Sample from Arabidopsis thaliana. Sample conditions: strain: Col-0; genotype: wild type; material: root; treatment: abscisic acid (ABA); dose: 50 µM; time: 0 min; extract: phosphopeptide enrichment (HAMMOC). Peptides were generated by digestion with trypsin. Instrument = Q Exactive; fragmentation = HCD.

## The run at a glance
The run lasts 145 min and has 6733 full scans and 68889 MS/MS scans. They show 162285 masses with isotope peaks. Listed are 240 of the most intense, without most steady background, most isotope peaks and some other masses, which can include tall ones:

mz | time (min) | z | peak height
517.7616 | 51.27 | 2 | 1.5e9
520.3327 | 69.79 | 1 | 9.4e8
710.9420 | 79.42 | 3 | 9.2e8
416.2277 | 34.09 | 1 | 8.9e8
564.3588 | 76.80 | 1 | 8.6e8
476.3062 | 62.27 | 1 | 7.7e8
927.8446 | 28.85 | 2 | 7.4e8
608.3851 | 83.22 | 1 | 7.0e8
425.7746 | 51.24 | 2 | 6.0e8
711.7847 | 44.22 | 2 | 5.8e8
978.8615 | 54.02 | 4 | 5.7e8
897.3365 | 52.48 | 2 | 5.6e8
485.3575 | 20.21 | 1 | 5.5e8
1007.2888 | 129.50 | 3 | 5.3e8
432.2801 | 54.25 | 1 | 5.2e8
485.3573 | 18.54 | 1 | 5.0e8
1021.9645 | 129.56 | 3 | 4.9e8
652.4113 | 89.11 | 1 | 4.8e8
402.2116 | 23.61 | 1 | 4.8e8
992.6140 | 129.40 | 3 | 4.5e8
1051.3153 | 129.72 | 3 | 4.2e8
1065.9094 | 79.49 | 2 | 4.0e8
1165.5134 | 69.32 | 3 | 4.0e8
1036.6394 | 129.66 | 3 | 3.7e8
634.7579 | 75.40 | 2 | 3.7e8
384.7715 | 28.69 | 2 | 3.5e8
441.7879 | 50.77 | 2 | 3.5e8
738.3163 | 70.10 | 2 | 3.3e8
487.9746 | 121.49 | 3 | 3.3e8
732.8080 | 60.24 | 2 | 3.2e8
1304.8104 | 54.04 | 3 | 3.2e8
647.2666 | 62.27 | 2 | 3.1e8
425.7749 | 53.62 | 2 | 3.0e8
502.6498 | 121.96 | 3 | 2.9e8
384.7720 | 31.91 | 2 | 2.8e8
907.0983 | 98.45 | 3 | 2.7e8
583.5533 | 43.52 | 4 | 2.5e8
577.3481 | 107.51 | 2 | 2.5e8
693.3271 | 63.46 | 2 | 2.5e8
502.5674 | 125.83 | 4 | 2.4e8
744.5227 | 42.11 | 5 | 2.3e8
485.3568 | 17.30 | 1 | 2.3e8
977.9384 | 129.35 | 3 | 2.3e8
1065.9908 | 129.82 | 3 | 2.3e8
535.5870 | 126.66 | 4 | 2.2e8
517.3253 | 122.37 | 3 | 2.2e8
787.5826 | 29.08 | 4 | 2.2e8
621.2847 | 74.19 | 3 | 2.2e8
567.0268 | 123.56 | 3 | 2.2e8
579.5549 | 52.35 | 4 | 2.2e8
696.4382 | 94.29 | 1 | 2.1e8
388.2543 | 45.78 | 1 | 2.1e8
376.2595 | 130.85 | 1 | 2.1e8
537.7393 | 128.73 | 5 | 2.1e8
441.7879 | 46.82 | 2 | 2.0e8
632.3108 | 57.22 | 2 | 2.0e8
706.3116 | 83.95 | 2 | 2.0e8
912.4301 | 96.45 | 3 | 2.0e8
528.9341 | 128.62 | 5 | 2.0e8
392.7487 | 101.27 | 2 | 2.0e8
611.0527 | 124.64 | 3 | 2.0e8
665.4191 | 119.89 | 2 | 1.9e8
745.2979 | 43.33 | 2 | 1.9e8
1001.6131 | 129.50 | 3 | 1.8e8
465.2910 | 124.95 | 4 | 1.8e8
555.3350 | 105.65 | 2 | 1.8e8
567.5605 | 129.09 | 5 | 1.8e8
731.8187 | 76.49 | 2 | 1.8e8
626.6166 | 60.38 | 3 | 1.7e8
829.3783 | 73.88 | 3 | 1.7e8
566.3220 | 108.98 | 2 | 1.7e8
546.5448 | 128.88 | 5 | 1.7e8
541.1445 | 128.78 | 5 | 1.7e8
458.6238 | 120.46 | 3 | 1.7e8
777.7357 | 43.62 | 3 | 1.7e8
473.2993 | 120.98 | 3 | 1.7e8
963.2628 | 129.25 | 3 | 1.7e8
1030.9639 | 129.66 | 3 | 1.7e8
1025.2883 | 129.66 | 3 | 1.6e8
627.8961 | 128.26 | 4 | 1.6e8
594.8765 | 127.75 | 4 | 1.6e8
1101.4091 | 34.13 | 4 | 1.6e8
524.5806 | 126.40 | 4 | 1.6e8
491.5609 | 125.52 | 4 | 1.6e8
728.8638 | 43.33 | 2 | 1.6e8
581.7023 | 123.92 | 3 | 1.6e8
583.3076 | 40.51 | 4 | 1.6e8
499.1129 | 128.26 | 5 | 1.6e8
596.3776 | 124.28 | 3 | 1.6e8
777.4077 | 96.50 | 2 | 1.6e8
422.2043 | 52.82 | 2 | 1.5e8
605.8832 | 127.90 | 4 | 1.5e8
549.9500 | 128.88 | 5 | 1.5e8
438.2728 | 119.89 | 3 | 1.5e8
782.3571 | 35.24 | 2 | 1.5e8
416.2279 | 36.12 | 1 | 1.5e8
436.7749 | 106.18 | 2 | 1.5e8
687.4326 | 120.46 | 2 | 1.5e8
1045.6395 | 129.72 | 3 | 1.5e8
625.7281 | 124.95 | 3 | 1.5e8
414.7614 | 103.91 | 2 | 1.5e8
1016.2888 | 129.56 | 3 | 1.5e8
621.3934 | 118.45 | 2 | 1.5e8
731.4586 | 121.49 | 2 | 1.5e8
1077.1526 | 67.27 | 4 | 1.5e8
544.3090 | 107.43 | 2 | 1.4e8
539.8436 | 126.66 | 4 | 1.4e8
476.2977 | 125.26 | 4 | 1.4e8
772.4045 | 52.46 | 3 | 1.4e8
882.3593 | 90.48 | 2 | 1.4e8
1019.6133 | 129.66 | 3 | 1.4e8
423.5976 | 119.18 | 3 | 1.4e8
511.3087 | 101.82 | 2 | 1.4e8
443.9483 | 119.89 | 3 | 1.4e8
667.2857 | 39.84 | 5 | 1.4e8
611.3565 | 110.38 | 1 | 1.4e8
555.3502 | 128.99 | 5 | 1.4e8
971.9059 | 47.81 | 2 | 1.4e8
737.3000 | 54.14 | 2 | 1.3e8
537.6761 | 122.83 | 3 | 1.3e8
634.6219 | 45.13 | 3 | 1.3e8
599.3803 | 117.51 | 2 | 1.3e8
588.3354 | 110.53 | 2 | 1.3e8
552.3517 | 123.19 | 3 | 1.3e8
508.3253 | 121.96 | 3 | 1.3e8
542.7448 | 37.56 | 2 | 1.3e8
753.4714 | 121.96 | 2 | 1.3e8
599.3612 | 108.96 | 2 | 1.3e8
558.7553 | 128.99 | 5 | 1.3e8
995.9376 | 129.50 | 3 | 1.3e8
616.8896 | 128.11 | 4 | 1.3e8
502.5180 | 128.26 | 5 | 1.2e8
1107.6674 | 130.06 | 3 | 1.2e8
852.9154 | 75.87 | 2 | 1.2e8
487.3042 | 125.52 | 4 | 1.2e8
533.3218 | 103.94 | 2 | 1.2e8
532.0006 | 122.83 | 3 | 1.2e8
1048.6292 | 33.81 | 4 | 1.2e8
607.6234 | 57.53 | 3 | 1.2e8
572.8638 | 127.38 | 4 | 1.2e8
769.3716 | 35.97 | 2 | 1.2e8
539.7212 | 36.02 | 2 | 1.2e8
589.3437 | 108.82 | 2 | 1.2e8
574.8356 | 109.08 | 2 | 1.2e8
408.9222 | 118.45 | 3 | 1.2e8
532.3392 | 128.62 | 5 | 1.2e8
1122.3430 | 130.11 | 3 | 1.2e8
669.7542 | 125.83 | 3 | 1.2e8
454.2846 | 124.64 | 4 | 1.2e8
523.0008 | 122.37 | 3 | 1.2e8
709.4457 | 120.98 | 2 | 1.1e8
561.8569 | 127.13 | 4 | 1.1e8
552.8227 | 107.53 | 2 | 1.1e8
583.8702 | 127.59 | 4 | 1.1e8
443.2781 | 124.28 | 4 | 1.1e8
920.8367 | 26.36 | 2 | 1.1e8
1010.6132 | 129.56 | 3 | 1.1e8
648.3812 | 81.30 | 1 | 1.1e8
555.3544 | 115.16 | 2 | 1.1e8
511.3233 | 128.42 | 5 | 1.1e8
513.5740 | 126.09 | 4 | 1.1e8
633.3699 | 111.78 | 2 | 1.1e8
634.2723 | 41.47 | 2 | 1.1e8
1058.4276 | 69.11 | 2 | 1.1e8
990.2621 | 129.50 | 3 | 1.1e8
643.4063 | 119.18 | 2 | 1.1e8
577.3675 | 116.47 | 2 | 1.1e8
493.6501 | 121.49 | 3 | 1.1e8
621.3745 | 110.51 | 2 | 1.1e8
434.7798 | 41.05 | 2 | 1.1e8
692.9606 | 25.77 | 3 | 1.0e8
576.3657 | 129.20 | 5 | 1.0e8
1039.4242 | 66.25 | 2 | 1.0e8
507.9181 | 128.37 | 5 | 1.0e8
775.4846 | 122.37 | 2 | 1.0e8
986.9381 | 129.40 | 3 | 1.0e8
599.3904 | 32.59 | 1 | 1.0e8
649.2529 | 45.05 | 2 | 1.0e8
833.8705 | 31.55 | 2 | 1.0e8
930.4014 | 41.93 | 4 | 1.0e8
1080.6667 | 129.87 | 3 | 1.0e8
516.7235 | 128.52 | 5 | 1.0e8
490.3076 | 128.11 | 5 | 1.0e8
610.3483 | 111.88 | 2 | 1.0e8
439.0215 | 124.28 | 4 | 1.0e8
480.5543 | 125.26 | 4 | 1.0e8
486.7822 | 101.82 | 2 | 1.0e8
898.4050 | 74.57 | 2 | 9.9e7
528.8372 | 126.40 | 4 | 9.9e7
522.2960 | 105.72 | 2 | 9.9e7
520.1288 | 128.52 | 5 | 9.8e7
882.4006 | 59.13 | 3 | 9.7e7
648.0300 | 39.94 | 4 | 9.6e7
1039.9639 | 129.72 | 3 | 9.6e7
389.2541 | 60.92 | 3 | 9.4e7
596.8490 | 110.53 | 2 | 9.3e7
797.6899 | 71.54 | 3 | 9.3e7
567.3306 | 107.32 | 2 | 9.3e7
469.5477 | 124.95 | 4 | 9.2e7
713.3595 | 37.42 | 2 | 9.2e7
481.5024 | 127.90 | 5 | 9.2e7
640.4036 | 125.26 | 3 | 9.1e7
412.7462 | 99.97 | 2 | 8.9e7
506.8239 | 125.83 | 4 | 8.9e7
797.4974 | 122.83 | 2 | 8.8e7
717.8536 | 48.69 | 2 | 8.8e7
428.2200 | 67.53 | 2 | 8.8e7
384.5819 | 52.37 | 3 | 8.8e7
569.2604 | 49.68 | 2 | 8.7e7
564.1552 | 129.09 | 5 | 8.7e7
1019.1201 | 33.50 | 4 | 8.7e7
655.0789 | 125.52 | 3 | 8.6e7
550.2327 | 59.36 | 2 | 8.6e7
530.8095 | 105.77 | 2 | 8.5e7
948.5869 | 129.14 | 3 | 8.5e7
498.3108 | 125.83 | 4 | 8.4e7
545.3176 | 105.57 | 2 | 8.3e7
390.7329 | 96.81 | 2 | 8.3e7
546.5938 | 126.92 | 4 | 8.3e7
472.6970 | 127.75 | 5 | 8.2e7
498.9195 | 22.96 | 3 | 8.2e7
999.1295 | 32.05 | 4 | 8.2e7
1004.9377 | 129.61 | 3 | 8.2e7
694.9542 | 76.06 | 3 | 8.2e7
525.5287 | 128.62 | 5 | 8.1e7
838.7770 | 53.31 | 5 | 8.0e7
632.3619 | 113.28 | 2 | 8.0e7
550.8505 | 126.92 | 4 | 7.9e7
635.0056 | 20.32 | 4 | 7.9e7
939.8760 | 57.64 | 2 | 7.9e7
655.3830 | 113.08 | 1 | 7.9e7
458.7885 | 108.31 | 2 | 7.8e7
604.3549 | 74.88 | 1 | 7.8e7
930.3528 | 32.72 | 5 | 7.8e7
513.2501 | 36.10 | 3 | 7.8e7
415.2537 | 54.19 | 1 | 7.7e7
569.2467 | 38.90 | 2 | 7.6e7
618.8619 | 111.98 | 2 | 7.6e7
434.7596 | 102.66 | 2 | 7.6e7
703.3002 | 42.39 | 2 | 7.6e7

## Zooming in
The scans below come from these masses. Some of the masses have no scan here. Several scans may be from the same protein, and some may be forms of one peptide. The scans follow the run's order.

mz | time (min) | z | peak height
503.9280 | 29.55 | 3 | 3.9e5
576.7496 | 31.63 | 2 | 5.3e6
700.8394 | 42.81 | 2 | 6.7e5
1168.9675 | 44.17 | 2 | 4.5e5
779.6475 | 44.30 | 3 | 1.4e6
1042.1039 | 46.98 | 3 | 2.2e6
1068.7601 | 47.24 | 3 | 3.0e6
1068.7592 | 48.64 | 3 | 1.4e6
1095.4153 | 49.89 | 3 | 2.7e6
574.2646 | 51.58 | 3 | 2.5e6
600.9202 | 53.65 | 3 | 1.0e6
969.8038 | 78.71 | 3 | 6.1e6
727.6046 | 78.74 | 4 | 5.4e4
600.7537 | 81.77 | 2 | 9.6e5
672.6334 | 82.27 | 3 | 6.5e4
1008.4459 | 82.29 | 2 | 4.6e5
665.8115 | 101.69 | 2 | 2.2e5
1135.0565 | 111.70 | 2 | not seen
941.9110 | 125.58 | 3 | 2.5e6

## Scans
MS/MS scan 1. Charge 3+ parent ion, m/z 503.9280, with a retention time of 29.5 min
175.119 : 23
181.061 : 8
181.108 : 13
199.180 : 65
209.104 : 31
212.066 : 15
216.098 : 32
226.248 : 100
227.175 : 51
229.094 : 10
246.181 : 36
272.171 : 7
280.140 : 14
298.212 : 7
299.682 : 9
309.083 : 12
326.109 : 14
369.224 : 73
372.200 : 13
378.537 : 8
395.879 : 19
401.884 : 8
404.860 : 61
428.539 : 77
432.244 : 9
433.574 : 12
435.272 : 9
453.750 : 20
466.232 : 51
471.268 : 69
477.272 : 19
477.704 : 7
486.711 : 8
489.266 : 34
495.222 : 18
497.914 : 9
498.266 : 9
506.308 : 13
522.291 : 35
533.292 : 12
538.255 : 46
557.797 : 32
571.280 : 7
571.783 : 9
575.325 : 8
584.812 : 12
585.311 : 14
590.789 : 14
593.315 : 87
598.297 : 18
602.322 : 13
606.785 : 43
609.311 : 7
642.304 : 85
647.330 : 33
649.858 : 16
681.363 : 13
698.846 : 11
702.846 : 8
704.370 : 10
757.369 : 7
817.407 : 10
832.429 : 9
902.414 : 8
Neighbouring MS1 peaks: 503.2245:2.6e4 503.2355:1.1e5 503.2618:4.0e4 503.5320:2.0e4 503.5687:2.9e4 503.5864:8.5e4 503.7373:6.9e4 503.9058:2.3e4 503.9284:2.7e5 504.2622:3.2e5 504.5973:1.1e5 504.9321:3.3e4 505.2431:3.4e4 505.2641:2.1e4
Peptide: LLAHAPSQRS[Phospho]PPR
Confidence: 0.90
Other candidates: LLAHAPS[Phospho]QRSPPR - 0.05
Assignments under the best match: 175.12: y1; 272.17: y2; 369.22: y3; 538.26: y9++; 606.79: y10++; 404.86: y10+++; 642.30: y11++; 428.54: y11+++; 698.85: y12++; 466.23: y12+++; 227.18: b2; 298.21: b3; 435.27: b4; 506.31: b5; 571.28: b10++; 453.75: y8-H3PO4++; 489.27: y9-H3PO4++; 557.80: y10-H3PO4++; 593.32: y11-H3PO4++; 649.86: y12-H3PO4++; 522.29: b10-H3PO4++; 199.18: a2; 471.27: parent-H3PO4+++; 181.11: AH-CO internal; 209.10: AH internal; 216.10: SQ internal; 280.14: AHA internal; 372.20: SQR internal; 571.78: b10++ M+1

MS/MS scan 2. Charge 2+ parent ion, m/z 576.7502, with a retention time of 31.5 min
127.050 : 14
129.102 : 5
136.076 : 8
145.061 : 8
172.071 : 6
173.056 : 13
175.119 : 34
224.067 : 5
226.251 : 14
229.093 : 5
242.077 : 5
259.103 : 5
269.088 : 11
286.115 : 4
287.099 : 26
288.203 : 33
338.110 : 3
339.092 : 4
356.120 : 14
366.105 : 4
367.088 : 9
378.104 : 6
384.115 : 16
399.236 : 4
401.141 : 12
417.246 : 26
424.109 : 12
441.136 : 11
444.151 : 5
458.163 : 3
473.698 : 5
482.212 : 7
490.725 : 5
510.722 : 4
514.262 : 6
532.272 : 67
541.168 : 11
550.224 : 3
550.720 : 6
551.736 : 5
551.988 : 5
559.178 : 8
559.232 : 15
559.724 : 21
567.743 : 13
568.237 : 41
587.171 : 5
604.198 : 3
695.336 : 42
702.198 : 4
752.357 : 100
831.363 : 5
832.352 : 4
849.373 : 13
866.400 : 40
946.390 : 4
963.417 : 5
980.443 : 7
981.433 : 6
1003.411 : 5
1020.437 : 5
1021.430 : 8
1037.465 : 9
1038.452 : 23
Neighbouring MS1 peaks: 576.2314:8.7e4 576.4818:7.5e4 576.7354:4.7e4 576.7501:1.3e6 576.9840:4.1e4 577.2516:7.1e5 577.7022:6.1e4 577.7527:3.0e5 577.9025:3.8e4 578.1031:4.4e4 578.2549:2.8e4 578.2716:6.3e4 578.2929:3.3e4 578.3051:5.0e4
Peptide: N[Deamidated]GNNGYDEIR
Confidence: 0.98
Assignments: 175.12: y1; 288.20: y2; 417.25: y3; 532.27: y4; 695.34: y5; 752.36: y6; 866.40: y7; 980.44: y8; 490.73: y8++; 1037.47: y9; 173.06: b2; 287.10: b3; 401.14: b4; 458.16: b5; 399.24: y3-H2O; 514.26: y4-H2O; 849.37: y7-NH3; 963.42: y8-NH3; 482.21: y8-NH3++; 1020.44: y9-NH3; 510.72: y9-NH3++; 269.09: b3-H2O; 384.12: b4-NH3; 441.14: b5-NH3; 604.20: b6-NH3; 145.06: a2; 259.10: a3; 567.74: parent-H2O++; 568.24: parent-NH3++; 172.07: GN internal; 229.09: NN internal; 286.12: GNN internal; 136.08: imm. Y

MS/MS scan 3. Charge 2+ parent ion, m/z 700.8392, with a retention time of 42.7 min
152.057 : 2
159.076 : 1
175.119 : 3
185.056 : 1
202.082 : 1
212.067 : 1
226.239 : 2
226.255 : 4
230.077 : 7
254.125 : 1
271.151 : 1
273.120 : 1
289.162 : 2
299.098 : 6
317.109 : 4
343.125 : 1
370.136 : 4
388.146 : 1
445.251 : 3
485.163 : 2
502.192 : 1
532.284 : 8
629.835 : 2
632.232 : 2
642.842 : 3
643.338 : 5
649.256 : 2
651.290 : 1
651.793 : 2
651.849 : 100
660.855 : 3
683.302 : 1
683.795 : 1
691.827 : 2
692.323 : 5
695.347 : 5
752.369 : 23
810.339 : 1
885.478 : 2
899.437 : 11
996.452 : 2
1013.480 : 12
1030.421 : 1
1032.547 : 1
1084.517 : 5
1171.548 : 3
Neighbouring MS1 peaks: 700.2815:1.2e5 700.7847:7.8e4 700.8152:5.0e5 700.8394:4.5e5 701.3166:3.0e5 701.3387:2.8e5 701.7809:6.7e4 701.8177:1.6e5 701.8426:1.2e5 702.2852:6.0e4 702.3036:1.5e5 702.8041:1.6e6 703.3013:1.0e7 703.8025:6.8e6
Peptide: NRFPLTTTQS[Phospho]R
Confidence: 0.30
Other candidates: NRFPLT[Phospho]TTQSR - 0.20; NRFPLTTT[Phospho]QSR - 0.20; NRFPLTT[Phospho]TQSR - 0.20
Assignments under the best match: 175.12: y1; 271.15: b2; 885.48: y8-H3PO4; 1032.55: y9-H3PO4; 254.13: b2-NH3; 651.85: parent-H3PO4++; 691.83: parent-H2O++; 692.32: parent-NH3++
Probable second peptide in the scan: DNSANFGYSGVNR/2 at m/z 700.82, with 230.08: b2; 289.16: y2; 317.11: b3; 388.15: b4; 445.25: y4; 502.19: b5; 532.28: y5; 649.26: b6; 695.35: y6; 752.37: y7; 899.44: y8; 1013.48: y9; 1084.52: y10; 1171.55: y11

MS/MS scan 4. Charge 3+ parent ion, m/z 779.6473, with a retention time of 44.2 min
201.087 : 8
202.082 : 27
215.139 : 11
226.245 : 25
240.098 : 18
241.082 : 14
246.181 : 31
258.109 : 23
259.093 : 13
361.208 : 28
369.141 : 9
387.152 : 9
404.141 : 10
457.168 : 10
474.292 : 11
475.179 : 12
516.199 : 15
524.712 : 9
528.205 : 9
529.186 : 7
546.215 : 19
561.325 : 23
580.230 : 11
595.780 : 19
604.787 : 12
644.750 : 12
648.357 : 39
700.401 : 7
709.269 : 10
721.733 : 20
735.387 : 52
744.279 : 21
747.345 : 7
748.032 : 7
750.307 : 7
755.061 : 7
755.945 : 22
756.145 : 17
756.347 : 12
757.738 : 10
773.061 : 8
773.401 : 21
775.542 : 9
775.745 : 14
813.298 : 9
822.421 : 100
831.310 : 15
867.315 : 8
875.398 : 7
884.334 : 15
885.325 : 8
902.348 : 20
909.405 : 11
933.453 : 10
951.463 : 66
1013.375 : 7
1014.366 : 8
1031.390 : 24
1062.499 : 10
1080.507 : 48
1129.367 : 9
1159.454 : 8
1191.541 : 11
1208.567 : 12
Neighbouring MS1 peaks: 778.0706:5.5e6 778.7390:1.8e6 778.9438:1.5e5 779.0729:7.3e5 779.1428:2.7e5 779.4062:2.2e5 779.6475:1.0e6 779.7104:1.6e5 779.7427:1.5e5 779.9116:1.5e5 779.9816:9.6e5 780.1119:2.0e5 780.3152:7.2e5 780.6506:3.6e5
Peptide: SNSDAASES[Phospho]AEQEESSSSIDVK
Confidence: 0.60
Other candidates: SNSDAAS[Phospho]ESAEQEESSSSIDVK - 0.40
Assignments under the best match: 246.18: y2; 361.21: y3; 474.29: y4; 561.33: y5; 648.36: y6; 735.39: y7; 822.42: y8; 951.46: y9; 1080.51: y10; 1208.57: y11; 604.79: y11++; 202.08: b2; 404.14: b4; 475.18: b5; 546.22: b6; 1129.37: b11; 933.45: y9-H2O; 1062.50: y10-H2O; 1191.54: y11-NH3; 595.78: y11-H2O++; 457.17: b5-H2O; 528.21: b6-H2O; 529.19: b6-NH3; 744.28: b8-H2O; 831.31: b9-H3PO4; 902.35: b10-H3PO4; 1031.39: b11-H3PO4; 1159.45: b12-H3PO4; 201.09: AE internal; 240.10: EQ-H2O internal; 241.08: EE-H2O internal; 258.11: EQ internal; 259.09: EE internal; 369.14: EQE-H2O internal; 387.15: EQE internal

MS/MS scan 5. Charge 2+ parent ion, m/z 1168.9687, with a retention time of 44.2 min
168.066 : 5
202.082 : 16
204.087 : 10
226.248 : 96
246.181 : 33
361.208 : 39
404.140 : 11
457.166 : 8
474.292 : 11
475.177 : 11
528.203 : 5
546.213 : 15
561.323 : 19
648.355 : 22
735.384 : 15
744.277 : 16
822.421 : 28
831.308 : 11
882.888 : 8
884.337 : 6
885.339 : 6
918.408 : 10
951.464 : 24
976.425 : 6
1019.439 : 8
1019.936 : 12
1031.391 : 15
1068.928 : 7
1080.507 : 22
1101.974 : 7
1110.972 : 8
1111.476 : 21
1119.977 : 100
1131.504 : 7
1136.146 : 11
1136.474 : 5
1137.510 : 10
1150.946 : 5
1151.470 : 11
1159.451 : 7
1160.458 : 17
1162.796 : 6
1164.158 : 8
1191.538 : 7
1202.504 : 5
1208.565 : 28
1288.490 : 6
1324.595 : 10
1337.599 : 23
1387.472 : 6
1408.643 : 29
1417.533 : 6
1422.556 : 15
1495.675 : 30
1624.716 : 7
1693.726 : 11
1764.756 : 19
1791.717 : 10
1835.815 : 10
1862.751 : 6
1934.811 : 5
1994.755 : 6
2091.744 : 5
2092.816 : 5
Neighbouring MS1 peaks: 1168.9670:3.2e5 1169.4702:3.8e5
Peptide: SNSDAAS[Phospho]ESAEQEESSSSIDVK
Confidence: 0.99
Assignments: 246.18: y2; 361.21: y3; 474.29: y4; 561.32: y5; 648.36: y6; 735.38: y7; 822.42: y8; 951.46: y9; 1080.51: y10; 1208.57: y11; 1337.60: y12; 1408.64: y13; 1495.68: y14; 1624.72: y15; 1791.72: y16; 1862.75: y17; 202.08: b2; 404.14: b4; 475.18: b5; 546.21: b6; 2091.74: b20; 1191.54: y11-NH3; 1693.73: y16-H3PO4; 1764.76: y17-H3PO4; 882.89: y17-H3PO4++; 1835.82: y18-H3PO4; 918.41: y18-H3PO4++; 1019.44: y20-H3PO4++; 457.17: b5-H2O; 528.20: b6-H2O; 744.28: b8-H3PO4; 831.31: b9-H3PO4; 1031.39: b11-H3PO4; 1159.45: b12-H3PO4; 1288.49: b13-H3PO4; 1417.53: b14-H3PO4; 1119.98: parent-H3PO4++; 1160.46: parent-NH3++; 1019.94: y20-H3PO4++ M+1

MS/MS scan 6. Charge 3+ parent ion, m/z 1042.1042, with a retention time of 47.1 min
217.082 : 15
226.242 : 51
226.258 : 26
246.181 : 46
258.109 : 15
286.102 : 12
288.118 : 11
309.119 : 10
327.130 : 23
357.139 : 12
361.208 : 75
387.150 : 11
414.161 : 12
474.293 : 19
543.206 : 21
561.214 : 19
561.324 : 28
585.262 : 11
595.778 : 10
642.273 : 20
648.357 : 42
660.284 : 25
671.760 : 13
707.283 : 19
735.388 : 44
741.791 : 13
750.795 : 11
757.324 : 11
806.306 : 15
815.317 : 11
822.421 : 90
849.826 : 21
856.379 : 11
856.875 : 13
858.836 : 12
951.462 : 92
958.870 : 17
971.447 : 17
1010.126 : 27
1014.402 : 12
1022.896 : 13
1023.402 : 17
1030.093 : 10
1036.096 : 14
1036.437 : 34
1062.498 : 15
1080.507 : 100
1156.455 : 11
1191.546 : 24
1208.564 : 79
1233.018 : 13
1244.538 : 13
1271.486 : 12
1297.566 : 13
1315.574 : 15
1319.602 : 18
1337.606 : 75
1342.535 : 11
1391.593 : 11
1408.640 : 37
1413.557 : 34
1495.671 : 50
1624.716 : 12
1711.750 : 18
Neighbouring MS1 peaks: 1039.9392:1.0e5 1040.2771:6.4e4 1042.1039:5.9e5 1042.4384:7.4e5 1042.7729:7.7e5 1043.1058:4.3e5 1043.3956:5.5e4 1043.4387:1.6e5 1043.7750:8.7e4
Compared with scan 5, the neutral mass is about 787.37 Da heavier. The peaks in common include scan 5's y8, y9, y10, y11, y12, y13, y14 and y15.
Peptide: ESQSEVKS[Phospho]NSDAASESAEQEESSSSIDVK
Confidence: 0.65
Other candidates: ESQSEVKSNS[Phospho]DAASESAEQEESSSSIDVK - 0.30
Assignments under the best match: 246.18: y2; 361.21: y3; 474.29: y4; 561.32: y5; 648.36: y6; 735.39: y7; 822.42: y8; 951.46: y9; 1080.51: y10; 1208.56: y11; 1337.61: y12; 1408.64: y13; 1495.67: y14; 1624.72: y15; 1711.75: y16; 856.38: y16++; 1233.02: y23++; 217.08: b2; 561.21: b5; 660.28: b6; 1156.46: b10; 1271.49: b11; 671.76: b12++; 1413.56: b13; 707.28: b13++; 750.80: b14++; 815.32: b15++; 858.84: b16++; 958.87: b18++; 1022.90: b19++; 1062.50: y10-H2O; 1191.55: y11-NH3; 595.78: y11-H2O++; 1319.60: y12-H2O; 327.13: b3-H2O; 414.16: b4-H2O; 543.21: b5-H2O; 642.27: b6-H2O; 971.45: b9-H3PO4; 1244.54: b12-H3PO4; 1315.57: b13-H3PO4; 741.79: b14-H2O++; 806.31: b15-H2O++; 849.83: b16-H2O++; 1036.10: parent-H2O+++; 1036.44: parent-NH3+++; 258.11: EQ internal; 288.12: ASE internal; 387.15: EQE internal; 856.88: y16++ M+1; 1023.40: b19++ M+1

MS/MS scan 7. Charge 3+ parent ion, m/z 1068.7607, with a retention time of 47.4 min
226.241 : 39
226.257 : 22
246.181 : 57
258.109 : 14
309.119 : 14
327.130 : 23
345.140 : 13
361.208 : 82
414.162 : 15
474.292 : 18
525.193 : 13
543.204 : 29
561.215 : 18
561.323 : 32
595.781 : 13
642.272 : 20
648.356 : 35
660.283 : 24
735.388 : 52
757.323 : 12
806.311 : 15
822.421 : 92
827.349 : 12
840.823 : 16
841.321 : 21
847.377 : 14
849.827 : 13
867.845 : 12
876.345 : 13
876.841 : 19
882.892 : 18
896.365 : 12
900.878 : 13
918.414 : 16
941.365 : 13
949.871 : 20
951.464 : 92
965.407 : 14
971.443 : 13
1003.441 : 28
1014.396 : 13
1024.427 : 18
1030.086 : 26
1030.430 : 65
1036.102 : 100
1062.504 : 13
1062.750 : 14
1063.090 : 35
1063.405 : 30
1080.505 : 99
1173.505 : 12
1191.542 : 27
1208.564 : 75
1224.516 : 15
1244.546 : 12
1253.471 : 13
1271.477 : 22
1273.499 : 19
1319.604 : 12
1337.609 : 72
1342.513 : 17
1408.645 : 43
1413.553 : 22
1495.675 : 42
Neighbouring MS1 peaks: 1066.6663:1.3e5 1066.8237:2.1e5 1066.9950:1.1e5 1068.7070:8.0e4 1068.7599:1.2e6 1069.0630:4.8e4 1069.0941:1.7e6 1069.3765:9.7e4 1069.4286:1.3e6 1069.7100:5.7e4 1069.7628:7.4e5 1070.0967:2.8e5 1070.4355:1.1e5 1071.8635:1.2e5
Against scan 5, the neutral mass is about 867.34 Da heavier. Shared peaks include scan 5's y7, y8, y9, y10, y11, y12, y13 and y14. Shifted by that mass: scan 5's b4 to 1271.48 (b11 here), b5 to 1342.51 (b12 here), b6 to 1413.55 (b13 here).
Peptide: ESQSEVKS[Phospho]NSDAAS[Phospho]ESAEQEESSSSIDVK
Confidence: 0.80
Other candidates: ESQSEVKSNS[Phospho]DAAS[Phospho]ESAEQEESSSSIDVK - 0.15
Assignments under the best match: 246.18: y2; 361.21: y3; 474.29: y4; 561.32: y5; 648.36: y6; 735.39: y7; 822.42: y8; 951.46: y9; 1080.51: y10; 1208.56: y11; 1337.61: y12; 1408.65: y13; 1495.68: y14; 896.37: y16++; 345.14: b3; 561.22: b5; 660.28: b6; 1271.48: b11; 1342.51: b12; 1413.55: b13; 1062.50: y10-H2O; 1191.54: y11-NH3; 595.78: y11-H2O++; 1319.60: y12-H2O; 847.38: y16-H3PO4++; 882.89: y17-H3PO4++; 918.41: y18-H3PO4++; 327.13: b3-H2O; 414.16: b4-H2O; 543.20: b5-H2O; 642.27: b6-H2O; 971.44: b9-H3PO4; 1173.51: b11-H3PO4; 1253.47: b11-H2O; 1244.55: b12-H3PO4; 806.31: b15-H3PO4++; 849.83: b16-H3PO4++; 949.87: b18-H3PO4++; 1036.10: parent-H3PO4+++; 1062.75: parent-H2O+++; 1063.09: parent-NH3+++; 258.11: EQ internal

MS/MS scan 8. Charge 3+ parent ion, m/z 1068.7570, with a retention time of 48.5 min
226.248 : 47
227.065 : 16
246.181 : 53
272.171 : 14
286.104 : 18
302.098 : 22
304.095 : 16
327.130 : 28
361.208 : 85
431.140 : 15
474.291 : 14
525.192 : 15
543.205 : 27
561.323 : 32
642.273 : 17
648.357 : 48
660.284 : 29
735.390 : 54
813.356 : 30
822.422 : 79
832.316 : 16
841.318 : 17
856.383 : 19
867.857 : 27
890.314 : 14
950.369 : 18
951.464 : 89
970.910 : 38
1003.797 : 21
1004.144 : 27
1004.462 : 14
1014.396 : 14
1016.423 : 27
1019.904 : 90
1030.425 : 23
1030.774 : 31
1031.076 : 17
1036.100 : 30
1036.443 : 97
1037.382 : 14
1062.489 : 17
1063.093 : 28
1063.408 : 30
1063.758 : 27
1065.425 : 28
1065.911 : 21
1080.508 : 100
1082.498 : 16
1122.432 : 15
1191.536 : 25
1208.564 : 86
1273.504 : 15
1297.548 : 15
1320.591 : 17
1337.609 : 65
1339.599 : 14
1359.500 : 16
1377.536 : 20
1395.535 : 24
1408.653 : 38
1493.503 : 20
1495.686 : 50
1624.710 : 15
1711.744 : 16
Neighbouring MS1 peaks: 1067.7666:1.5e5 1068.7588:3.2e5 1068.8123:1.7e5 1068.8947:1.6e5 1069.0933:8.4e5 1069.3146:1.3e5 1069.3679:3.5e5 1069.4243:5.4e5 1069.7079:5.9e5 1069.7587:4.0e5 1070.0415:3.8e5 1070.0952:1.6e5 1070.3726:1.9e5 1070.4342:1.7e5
Peptide: ESQSEVKS[Phospho]NS[Phospho]DAASESAEQEESSSSIDVK
Confidence: 0.40
Other candidates: ESQS[Phospho]EVKS[Phospho]NSDAASESAEQEESSSSIDVK - 0.20; ESQS[Phospho]EVKSNS[Phospho]DAASESAEQEESSSSIDVK - 0.15; ES[Phospho]QSEVKS[Phospho]NSDAASESAEQEESSSSIDVK - 0.10; none of these - 0.15
Assignments under the best match: 246.18: y2; 361.21: y3; 474.29: y4; 561.32: y5; 648.36: y6; 735.39: y7; 822.42: y8; 951.46: y9; 1080.51: y10; 1208.56: y11; 1337.61: y12; 1408.65: y13; 1495.69: y14; 1624.71: y15; 1711.74: y16; 856.38: y16++; 660.28: b6; 1062.49: y10-H2O; 1191.54: y11-NH3; 1320.59: y12-NH3; 327.13: b3-H2O; 543.21: b5-H2O; 642.27: b6-H2O; 1395.54: b13-H3PO4; 1036.10: parent-H3PO4+++; 1063.09: parent-NH3+++; 1036.44: parent-H3PO4+++ M+1

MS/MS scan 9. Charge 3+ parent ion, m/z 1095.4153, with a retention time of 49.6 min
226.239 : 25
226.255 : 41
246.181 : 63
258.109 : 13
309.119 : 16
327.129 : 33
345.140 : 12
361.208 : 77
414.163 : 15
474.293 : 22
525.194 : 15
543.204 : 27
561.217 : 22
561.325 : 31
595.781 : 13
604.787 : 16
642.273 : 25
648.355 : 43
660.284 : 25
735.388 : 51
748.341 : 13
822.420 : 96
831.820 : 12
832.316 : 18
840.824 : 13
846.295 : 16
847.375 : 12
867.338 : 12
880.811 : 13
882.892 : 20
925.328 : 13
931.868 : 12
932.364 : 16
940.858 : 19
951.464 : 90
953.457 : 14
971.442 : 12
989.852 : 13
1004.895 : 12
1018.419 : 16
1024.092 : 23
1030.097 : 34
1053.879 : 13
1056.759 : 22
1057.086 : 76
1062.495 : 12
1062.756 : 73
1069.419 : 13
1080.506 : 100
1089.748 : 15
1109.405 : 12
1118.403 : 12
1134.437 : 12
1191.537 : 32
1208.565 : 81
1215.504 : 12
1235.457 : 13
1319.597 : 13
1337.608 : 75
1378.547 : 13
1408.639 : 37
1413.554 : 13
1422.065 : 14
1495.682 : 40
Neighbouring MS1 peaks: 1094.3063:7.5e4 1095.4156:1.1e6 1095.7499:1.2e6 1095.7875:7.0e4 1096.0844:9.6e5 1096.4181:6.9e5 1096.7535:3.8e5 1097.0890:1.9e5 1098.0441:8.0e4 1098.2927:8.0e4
Compared with scan 5, the neutral mass is about 947.30 Da heavier. Shared peaks include that scan's y7, y8, y9, y10, y11, y12, y13 and y14.
Peptide: ESQSEVKS[Phospho]NS[Phospho]DAAS[Phospho]ESAEQEESSSSIDVK
Confidence: 0.85
Other candidates: none of these - 0.15
Assignments: 246.18: y2; 361.21: y3; 474.29: y4; 561.33: y5; 648.36: y6; 735.39: y7; 822.42: y8; 951.46: y9; 1080.51: y10; 1208.57: y11; 604.79: y11++; 1337.61: y12; 1408.64: y13; 1495.68: y14; 748.34: y14++; 345.14: b3; 561.22: b5; 660.28: b6; 1069.42: b9; 1062.50: y10-H2O; 1191.54: y11-NH3; 595.78: y11-H2O++; 1319.60: y12-H2O; 847.38: y16-H3PO4++; 882.89: y17-H3PO4++; 327.13: b3-H2O; 414.16: b4-H2O; 543.20: b5-H2O; 642.27: b6-H2O; 971.44: b9-H3PO4; 846.30: b15-H3PO4++; 925.33: b17-H3PO4++; 989.85: b18-H3PO4++; 1053.88: b19-H3PO4++; 1118.40: b20-H3PO4++; 1062.76: parent-H3PO4+++; 1089.75: parent-NH3+++; 258.11: EQ internal

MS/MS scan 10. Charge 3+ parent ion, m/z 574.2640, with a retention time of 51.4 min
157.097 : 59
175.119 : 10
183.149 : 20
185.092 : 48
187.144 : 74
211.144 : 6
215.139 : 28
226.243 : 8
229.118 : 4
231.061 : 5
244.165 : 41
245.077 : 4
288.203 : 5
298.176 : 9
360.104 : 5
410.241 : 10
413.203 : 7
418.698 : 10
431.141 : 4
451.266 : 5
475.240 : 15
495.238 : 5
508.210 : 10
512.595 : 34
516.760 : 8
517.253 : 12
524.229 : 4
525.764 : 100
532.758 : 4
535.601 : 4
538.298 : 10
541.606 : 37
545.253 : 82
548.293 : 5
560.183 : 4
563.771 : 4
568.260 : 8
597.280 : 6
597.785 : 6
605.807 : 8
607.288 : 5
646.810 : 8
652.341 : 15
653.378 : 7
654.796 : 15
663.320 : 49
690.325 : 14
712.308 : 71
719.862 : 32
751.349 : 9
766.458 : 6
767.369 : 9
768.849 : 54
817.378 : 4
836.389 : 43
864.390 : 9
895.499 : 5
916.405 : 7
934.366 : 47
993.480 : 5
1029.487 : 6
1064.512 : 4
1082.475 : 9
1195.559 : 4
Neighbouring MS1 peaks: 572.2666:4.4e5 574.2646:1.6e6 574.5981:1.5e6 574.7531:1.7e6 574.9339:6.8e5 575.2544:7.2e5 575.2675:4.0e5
Peptide: SPIDDEAELSRPS[Phospho]PK
Confidence: 0.95
Assignments: 244.17: y2; 751.35: y6; 993.48: y8; 1064.51: y9; 532.76: y9++; 597.28: y10++; 654.80: y11++; 712.31: y12++; 768.85: y13++; 817.38: y14++; 545.25: y14+++; 185.09: b2; 298.18: b3; 413.20: b4; 607.29: b11++; 410.24: y4-H3PO4; 653.38: y6-H3PO4; 766.46: y7-H3PO4; 895.50: y8-H3PO4; 548.29: y10-H3PO4++; 605.81: y11-H3PO4++; 663.32: y12-H3PO4++; 719.86: y13-H3PO4++; 1195.56: b11-H2O; 646.81: b12-H2O++; 690.33: b13-H3PO4++; 157.10: a2; 541.61: parent-H3PO4+++; 568.26: parent-H2O+++; 183.15: PI-CO internal; 211.14: PI internal; 229.12: ID internal; 231.06: DD internal; 245.08: DE internal; 360.10: DDE internal; 431.14: DDEA internal; 597.79: y10++ M+1

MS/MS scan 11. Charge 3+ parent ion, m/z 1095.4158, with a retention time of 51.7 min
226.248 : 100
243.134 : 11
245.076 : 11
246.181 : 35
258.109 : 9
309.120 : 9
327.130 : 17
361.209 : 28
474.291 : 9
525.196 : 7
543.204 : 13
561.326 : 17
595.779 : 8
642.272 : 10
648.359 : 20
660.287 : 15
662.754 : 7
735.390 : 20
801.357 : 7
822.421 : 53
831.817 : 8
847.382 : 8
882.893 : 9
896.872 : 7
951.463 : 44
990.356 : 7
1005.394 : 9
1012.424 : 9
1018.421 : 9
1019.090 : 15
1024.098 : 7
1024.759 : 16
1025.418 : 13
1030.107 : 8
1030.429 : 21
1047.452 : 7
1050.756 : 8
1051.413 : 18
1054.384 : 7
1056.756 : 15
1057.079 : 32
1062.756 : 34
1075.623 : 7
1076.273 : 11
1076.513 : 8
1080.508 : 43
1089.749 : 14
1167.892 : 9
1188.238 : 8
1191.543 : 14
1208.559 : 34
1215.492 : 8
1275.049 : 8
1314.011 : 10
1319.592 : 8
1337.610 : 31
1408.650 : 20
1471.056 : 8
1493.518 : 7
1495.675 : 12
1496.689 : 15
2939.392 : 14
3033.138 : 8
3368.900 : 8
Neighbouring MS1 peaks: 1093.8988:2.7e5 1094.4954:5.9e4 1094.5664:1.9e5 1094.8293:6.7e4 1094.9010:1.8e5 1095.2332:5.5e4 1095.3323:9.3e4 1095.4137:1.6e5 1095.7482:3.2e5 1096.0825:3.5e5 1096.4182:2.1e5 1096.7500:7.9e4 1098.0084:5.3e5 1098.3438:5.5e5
Peptide: ESQS[Phospho]EVKS[Phospho]NSDAAS[Phospho]ESAEQEESSSSIDVK
Confidence: 0.30
Other candidates: ESQSEVKS[Phospho]NS[Phospho]DAAS[Phospho]ESAEQEESSSSIDVK - 0.25; ES[Phospho]QSEVKS[Phospho]NSDAAS[Phospho]ESAEQEESSSSIDVK - 0.20; ESQS[Phospho]EVKSNS[Phospho]DAAS[Phospho]ESAEQEESSSSIDVK - 0.05; none of these - 0.20
Assignments under the best match: 246.18: y2; 361.21: y3; 474.29: y4; 561.33: y5; 648.36: y6; 735.39: y7; 822.42: y8; 951.46: y9; 1080.51: y10; 1208.56: y11; 1337.61: y12; 1408.65: y13; 1495.68: y14; 1493.52: b13; 1191.54: y11-NH3; 595.78: y11-H2O++; 1319.59: y12-H2O; 847.38: y16-H3PO4++; 882.89: y17-H3PO4++; 1314.01: y24-NH3++; 327.13: b3-H2O; 543.20: b5-H3PO4; 642.27: b6-H3PO4; 1051.41: b9-H3PO4; 662.75: b12-H3PO4++; 1471.06: b27-H3PO4++; 1062.76: parent-H3PO4+++; 1089.75: parent-NH3+++; 258.11: EQ internal; 1496.69: y14 M+1

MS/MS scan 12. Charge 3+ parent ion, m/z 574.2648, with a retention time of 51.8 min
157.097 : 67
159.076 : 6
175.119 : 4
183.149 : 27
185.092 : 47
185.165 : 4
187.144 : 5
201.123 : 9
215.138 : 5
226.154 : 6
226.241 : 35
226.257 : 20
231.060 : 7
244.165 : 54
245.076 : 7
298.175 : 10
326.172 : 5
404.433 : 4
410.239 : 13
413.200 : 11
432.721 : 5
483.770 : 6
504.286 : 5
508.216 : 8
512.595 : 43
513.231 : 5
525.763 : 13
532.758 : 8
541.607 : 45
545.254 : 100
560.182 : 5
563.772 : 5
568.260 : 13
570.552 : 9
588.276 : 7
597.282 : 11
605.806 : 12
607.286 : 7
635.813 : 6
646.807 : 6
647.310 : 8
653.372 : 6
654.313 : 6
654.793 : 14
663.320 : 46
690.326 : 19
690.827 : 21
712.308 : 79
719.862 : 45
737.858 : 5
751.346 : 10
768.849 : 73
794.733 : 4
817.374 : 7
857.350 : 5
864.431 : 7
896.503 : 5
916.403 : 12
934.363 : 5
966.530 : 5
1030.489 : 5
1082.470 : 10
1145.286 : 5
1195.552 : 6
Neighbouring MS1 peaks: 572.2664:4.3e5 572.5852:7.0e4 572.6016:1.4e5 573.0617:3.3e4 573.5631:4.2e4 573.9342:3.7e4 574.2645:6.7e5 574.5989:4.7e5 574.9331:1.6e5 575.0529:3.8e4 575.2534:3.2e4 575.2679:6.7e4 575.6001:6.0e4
Same precursor as scan 10 and at about the same time. Shared peaks include that scan's y6, y9++, y10++, y11++, y12++, y13++, y14++ and y14+++.
Peptide: SPIDDEAELSRPS[Phospho]PK
Confidence: 0.98
Assignments: 244.17: y2; 508.22: y4; 751.35: y6; 864.43: y7; 432.72: y7++; 532.76: y9++; 597.28: y10++; 654.79: y11++; 712.31: y12++; 768.85: y13++; 817.37: y14++; 545.25: y14+++; 185.09: b2; 298.18: b3; 413.20: b4; 857.35: b8; 607.29: b11++; 226.15: y2-H2O; 410.24: y4-H3PO4; 653.37: y6-H3PO4; 966.53: y9-H3PO4; 483.77: y9-H3PO4++; 588.28: y10-H2O++; 605.81: y11-H3PO4++; 663.32: y12-H3PO4++; 719.86: y13-H3PO4++; 1195.55: b11-H2O; 646.81: b12-H2O++; 690.33: b13-H3PO4++; 157.10: a2; 541.61: parent-H3PO4+++; 568.26: parent-H2O+++; 201.12: LS internal; 231.06: DD internal; 245.08: DE internal; 326.17: PID internal; 647.31: b12-H2O++ M+1; 690.83: b13-H3PO4++ M+1

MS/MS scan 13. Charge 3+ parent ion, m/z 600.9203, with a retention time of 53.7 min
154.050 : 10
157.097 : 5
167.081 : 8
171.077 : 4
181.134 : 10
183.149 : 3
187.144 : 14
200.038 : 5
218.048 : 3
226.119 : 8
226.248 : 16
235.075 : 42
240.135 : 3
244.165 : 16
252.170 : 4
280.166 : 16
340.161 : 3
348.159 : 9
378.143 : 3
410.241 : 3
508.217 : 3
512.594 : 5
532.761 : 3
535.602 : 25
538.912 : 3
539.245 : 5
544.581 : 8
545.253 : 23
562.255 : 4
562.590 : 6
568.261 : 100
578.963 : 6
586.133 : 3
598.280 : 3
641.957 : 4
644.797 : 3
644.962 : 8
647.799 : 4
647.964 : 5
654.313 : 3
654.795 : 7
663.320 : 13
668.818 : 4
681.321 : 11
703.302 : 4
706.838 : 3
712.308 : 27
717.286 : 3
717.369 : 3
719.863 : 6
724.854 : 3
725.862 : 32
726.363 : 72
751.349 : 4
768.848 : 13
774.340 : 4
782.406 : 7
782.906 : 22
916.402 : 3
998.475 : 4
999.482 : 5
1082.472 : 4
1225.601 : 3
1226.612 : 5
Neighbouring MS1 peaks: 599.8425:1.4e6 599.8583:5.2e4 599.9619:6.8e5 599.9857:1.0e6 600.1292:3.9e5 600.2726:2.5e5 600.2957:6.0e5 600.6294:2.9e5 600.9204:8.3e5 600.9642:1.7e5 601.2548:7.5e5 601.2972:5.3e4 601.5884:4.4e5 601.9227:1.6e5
Against scan 12, this peptide measures about 79.97 Da heavier. Recurring here: scan 12's y2, y4, y6, y9++, y11++, y12++, y13++ and y14+++. Shifted by that mass: scan 12's b3 to 378.14.
Peptide: S[Phospho]PIDDEAELSRPS[Phospho]PK
Confidence: 0.98
Assignments: 244.17: y2; 508.22: y4; 751.35: y6; 532.76: y9++; 654.80: y11++; 712.31: y12++; 768.85: y13++; 545.25: y14+++; 378.14: b3; 157.10: y3-H3PO4++; 410.24: y4-H3PO4; 663.32: y12-H3PO4++; 703.30: y12-H2O++; 719.86: y13-H3PO4++; 167.08: b2-H3PO4; 280.17: b3-H3PO4; 598.28: b11-H3PO4++; 568.26: parent-H3PO4+++

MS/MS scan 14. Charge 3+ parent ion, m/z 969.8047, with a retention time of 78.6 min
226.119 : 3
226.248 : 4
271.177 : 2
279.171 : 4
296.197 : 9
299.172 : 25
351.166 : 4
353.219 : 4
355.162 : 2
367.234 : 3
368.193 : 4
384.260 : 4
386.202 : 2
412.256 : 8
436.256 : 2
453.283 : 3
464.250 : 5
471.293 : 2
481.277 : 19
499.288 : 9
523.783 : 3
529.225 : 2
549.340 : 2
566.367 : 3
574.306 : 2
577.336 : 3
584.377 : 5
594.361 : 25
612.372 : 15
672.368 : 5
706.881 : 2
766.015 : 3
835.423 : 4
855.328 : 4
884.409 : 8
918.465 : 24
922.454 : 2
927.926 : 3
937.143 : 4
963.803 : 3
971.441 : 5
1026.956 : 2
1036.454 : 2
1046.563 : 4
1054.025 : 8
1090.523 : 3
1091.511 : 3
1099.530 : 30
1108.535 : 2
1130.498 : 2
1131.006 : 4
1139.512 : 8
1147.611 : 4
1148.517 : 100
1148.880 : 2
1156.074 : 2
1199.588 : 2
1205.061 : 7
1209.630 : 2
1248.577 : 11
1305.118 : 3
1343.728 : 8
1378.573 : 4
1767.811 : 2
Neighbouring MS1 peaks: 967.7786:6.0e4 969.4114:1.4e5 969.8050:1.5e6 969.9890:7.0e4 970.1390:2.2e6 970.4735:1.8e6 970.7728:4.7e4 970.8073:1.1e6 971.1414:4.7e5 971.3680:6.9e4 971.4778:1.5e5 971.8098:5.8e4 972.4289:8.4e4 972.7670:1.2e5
Peptide: LGQLSIPQESSPC[Carbamidomethyl]S[Phospho]PVTKPGSSGASLSR
Confidence: 0.90
Assignments: 918.47: y10; 1046.56: y11; 523.78: y11++; 1147.61: y12; 574.31: y12++; 1343.73: y14; 672.37: y14++; 1767.81: y17; 884.41: y17++; 927.93: y18++; 971.44: y19++; 1148.52: y22++; 1205.06: y23++; 1248.58: y24++; 1305.12: y25++; 299.17: b3; 412.26: b4; 499.29: b5; 612.37: b6; 706.88: y15-H3PO4++; 835.42: y17-H3PO4++; 922.45: y19-H3PO4++; 1026.96: y20-H2O++; 1099.53: y22-H3PO4++; 1139.51: y22-H2O++; 1156.07: y23-H3PO4++; 1199.59: y24-H3PO4++; 481.28: b5-H2O; 594.36: b6-H2O; 271.18: a3; 384.26: a4; 471.29: a5; 584.38: a6; 937.14: parent-H3PO4+++; 963.80: parent-H2O+++; 226.12: PQ internal; 355.16: PQE internal; 386.20: GQLS internal; 529.23: PQESS internal

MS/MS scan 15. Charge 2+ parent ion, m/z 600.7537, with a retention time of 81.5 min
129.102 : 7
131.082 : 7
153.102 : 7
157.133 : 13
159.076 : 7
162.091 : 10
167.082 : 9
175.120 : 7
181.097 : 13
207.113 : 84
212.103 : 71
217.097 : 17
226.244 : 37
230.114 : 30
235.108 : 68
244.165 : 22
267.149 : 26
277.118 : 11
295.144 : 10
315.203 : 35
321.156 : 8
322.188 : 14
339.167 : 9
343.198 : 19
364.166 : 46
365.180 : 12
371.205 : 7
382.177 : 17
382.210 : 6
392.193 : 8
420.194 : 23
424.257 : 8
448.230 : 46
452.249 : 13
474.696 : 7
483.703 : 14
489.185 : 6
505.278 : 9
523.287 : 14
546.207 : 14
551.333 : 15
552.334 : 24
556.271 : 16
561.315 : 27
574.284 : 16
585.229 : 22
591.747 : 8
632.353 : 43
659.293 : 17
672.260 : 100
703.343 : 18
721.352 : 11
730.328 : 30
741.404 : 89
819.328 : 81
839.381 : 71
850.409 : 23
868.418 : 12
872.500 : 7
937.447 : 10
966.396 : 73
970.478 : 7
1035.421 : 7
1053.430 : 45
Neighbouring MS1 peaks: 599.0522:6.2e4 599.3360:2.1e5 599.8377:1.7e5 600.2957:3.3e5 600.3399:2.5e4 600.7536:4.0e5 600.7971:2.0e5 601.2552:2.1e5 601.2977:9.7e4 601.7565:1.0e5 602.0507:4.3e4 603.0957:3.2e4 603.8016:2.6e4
Peptide: FSFFSSSS[Phospho]PK
Confidence: 0.75
Other candidates: FSFFSSS[Phospho]SPK - 0.10; FSFFSS[Phospho]SSPK - 0.10
Assignments under the best match: 244.17: y2; 585.23: y5; 672.26: y6; 819.33: y7; 966.40: y8; 483.70: y8++; 1053.43: y9; 235.11: b2; 382.18: b3; 129.10: y1-H2O; 574.28: y6-H3PO4; 721.35: y7-H3PO4; 868.42: y8-H3PO4; 474.70: y8-H2O++; 1035.42: y9-H2O; 217.10: b2-H2O; 364.17: b3-H2O; 207.11: a2; 591.75: parent-H2O++; 267.15: FF-CO internal; 295.14: FF internal

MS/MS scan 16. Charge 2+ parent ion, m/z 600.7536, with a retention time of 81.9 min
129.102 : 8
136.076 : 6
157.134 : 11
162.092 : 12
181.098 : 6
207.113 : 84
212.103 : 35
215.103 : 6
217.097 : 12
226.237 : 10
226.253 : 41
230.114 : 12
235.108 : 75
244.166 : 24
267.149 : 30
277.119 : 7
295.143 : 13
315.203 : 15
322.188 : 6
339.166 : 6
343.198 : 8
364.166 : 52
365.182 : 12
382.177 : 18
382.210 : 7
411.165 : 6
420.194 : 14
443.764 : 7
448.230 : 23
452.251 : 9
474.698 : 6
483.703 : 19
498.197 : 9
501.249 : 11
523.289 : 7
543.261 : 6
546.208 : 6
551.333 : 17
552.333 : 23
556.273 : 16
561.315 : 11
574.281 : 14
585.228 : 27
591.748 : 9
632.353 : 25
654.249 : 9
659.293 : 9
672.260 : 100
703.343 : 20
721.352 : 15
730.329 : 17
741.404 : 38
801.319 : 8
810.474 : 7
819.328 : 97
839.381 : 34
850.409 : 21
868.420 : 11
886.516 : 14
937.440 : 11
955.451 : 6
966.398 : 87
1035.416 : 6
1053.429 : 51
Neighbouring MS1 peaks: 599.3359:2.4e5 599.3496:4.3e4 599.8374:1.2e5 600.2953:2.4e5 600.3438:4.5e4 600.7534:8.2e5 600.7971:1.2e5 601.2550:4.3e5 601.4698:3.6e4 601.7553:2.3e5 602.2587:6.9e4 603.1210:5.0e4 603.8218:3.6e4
Peptide: FSFFSSSS[Phospho]PK
Confidence: 0.95
Assignments: 244.17: y2; 411.17: y3; 498.20: y4; 585.23: y5; 672.26: y6; 819.33: y7; 966.40: y8; 483.70: y8++; 1053.43: y9; 235.11: b2; 382.18: b3; 129.10: y1-H2O; 574.28: y6-H3PO4; 654.25: y6-H2O; 721.35: y7-H3PO4; 801.32: y7-H2O; 868.42: y8-H3PO4; 474.70: y8-H2O++; 955.45: y9-H3PO4; 1035.42: y9-H2O; 217.10: b2-H2O; 364.17: b3-H2O; 207.11: a2; 591.75: parent-H2O++; 267.15: FF-CO internal; 295.14: FF internal

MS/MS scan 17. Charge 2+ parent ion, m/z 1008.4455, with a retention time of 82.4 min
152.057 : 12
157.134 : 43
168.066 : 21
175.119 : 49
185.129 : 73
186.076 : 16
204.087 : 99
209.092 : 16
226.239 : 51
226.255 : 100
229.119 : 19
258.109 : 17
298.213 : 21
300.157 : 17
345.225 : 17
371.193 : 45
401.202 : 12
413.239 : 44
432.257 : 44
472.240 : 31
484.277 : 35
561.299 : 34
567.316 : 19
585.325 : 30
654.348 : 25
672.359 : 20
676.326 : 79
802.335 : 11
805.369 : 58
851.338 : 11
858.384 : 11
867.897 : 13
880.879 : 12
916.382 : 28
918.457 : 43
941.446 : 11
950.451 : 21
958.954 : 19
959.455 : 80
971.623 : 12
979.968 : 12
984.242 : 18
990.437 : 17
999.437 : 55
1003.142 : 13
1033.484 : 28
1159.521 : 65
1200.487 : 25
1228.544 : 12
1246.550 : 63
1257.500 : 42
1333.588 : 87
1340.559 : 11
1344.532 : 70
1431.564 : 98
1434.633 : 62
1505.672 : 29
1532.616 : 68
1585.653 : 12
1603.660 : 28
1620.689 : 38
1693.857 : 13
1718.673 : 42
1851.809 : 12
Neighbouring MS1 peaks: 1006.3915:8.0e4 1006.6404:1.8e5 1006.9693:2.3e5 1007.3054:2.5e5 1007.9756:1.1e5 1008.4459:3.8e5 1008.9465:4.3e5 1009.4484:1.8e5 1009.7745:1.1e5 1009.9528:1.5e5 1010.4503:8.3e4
Peptide: ALIDATSSGS[Phospho]DLEDESGIR
Confidence: 0.99
Assignments: 175.12: y1; 345.23: y3; 432.26: y4; 561.30: y5; 676.33: y6; 805.37: y7; 918.46: y8; 1033.48: y9; 1200.49: y10; 1257.50: y11; 1344.53: y12; 1431.56: y13; 1532.62: y14; 1603.66: y15; 802.34: y15++; 1718.67: y16; 916.38: y17++; 185.13: b2; 298.21: b3; 413.24: b4; 484.28: b5; 585.33: b6; 672.36: b7; 1340.56: b13; 1159.52: y11-H3PO4; 1246.55: y12-H3PO4; 1333.59: y13-H3PO4; 1434.63: y14-H3PO4; 1505.67: y15-H3PO4; 1585.65: y15-H2O; 1620.69: y16-H3PO4; 567.32: b6-H2O; 654.35: b7-H2O; 157.13: a2; 959.46: parent-H3PO4++; 999.44: parent-H2O++; 229.12: ID internal; 300.16: IDA internal; 401.20: IDAT internal

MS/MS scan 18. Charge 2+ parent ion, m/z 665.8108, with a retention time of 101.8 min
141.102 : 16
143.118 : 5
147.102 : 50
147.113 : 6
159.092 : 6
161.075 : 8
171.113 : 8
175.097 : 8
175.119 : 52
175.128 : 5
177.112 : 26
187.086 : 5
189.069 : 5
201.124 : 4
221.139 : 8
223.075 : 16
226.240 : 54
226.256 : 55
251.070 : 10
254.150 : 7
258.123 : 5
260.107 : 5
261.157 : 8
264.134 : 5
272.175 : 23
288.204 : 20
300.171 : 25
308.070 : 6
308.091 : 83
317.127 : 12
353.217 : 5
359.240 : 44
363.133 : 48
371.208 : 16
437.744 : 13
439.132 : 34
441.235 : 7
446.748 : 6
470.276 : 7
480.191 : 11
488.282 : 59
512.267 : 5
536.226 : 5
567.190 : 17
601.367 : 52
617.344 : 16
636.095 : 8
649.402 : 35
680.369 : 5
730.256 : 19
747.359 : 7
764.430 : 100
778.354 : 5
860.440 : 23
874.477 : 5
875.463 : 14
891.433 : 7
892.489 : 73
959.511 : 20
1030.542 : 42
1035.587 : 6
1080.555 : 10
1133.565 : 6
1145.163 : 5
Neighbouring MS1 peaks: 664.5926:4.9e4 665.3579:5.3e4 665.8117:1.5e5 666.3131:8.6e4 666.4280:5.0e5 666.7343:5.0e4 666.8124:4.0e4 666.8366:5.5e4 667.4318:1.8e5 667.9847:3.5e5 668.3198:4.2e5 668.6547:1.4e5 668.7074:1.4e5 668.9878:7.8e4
Peptide: C[Trioxidation]VGMQYLEAIR
Confidence: 0.85
Other candidates: none of these - 0.15
Assignments: 175.12: y1; 288.20: y2; 359.24: y3; 488.28: y4; 601.37: y5; 764.43: y6; 892.49: y7; 446.75: y7++; 512.27: y8++; 1080.56: y9; 251.07: b2; 308.09: b3; 439.13: b4; 567.19: b5; 730.26: b6; 470.28: y4-H2O; 874.48: y7-H2O; 875.46: y7-NH3; 437.74: y7-H2O++; 223.08: a2; 161.08: GM-CO internal; 189.07: GM internal; 260.11: MQ internal; 317.13: GMQ internal; 480.19: GMQY internal

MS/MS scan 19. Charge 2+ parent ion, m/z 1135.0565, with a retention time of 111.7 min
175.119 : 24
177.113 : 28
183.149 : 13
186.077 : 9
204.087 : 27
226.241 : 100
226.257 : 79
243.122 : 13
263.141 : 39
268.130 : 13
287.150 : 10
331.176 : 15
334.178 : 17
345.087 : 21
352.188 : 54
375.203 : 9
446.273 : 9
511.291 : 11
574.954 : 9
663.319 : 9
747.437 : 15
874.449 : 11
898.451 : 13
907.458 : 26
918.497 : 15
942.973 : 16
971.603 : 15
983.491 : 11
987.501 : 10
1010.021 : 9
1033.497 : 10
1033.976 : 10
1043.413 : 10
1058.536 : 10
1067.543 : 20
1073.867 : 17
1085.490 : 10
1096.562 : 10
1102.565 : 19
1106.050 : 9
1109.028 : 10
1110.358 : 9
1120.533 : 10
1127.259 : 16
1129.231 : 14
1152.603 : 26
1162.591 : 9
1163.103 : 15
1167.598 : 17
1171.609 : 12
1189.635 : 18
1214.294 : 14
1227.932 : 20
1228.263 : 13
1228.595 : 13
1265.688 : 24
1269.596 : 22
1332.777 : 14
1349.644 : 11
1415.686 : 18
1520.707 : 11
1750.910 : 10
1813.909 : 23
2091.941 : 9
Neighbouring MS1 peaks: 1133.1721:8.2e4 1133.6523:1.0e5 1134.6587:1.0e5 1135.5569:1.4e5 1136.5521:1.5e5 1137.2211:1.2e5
Peptide: unidentified

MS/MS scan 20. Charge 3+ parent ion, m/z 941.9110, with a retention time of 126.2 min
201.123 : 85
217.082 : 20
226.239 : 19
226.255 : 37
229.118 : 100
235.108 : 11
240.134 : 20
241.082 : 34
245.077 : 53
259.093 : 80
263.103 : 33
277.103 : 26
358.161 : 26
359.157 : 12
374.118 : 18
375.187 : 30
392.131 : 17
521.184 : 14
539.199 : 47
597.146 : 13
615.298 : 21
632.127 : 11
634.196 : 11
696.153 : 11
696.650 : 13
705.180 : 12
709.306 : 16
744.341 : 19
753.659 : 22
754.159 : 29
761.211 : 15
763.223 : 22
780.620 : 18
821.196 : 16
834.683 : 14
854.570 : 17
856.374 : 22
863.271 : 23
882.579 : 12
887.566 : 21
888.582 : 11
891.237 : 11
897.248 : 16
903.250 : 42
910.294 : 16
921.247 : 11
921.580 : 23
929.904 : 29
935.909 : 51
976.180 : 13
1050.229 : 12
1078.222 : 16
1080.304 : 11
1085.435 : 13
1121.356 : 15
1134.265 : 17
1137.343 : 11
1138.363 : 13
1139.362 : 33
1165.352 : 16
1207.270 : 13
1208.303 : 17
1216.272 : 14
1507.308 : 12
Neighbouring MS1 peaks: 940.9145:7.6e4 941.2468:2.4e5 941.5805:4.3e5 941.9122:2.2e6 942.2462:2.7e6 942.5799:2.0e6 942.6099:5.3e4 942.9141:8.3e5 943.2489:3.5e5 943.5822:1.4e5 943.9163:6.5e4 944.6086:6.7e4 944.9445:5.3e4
Peptide: unidentified

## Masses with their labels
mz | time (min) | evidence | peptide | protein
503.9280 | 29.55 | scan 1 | LLAHAPSQRS[Phospho]PPR (site uncertain) | CIP8
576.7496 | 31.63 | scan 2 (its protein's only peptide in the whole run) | N[Deamidated]GNNGYDEIR | TKL-2 (rests on one peptide)
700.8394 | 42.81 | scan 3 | NRFPLTTTQS[Phospho]R (site uncertain) | CIP8
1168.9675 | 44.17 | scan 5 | SNSDAAS[Phospho]ESAEQEESSSSIDVK | F4D11.190
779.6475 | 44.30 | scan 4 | SNSDAASES[Phospho]AEQEESSSSIDVK (site uncertain) | F4D11.190
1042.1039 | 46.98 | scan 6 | ESQSEVKS[Phospho]NSDAASESAEQEESSSSIDVK (site uncertain) | F4D11.190
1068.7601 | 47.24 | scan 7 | ESQSEVKS[Phospho]NSDAAS[Phospho]ESAEQEESSSSIDVK (site uncertain) | F4D11.190
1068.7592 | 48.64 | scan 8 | ESQSEVKS[Phospho]NS[Phospho]DAASESAEQEESSSSIDVK (site uncertain) | F4D11.190
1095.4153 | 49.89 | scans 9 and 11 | ESQSEVKS[Phospho]NS[Phospho]DAAS[Phospho]ESAEQEESSSSIDVK | F4D11.190
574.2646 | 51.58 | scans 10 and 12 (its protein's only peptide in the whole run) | SPIDDEAELSRPS[Phospho]PK | RS2Z32 (rests on one peptide)
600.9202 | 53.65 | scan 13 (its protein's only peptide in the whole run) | S[Phospho]PIDDEAELSRPS[Phospho]PK | RS2Z32 (rests on one peptide)
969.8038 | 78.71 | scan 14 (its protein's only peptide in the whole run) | LGQLSIPQESSPC[Carbamidomethyl]S[Phospho]PVTKPGSSGASLSR | NBR1 (rests on one peptide)
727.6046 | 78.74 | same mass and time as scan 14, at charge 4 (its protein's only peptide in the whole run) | LGQLSIPQESSPC[Carbamidomethyl]S[Phospho]PVTKPGSSGASLSR | NBR1 (rests on one peptide)
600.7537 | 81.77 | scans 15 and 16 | FSFFSSSS[Phospho]PK | EXO70H1
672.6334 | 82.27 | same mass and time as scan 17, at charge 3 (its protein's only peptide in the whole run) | ALIDATSSGS[Phospho]DLEDESGIR | Aspartyl aminopeptidase-like protein (Q8LF32) (rests on one peptide)
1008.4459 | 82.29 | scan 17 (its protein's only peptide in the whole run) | ALIDATSSGS[Phospho]DLEDESGIR | Aspartyl aminopeptidase-like protein (Q8LF32) (rests on one peptide)
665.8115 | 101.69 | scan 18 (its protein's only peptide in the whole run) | C[Trioxidation]VGMQYLEAIR | F20D10.340 (rests on one peptide)
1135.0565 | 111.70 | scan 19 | not assigned | -
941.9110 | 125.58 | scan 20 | not assigned | -

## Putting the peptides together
- Scans 1 and 3: 2 peptides of E3 ubiquitin-protein ligase CIP8 (CIP8, Q9SPL2). These scans cover residues 83-95 and 155-165 of its 334 residues.
- Scans 4, 5, 6, 7, 8 and 9: 2 peptides of Uncharacterized protein AT4g32610 (F4D11.190, O65538). These scans cover residues 234-262 of its 557 residues. Scan 11 may belong here too.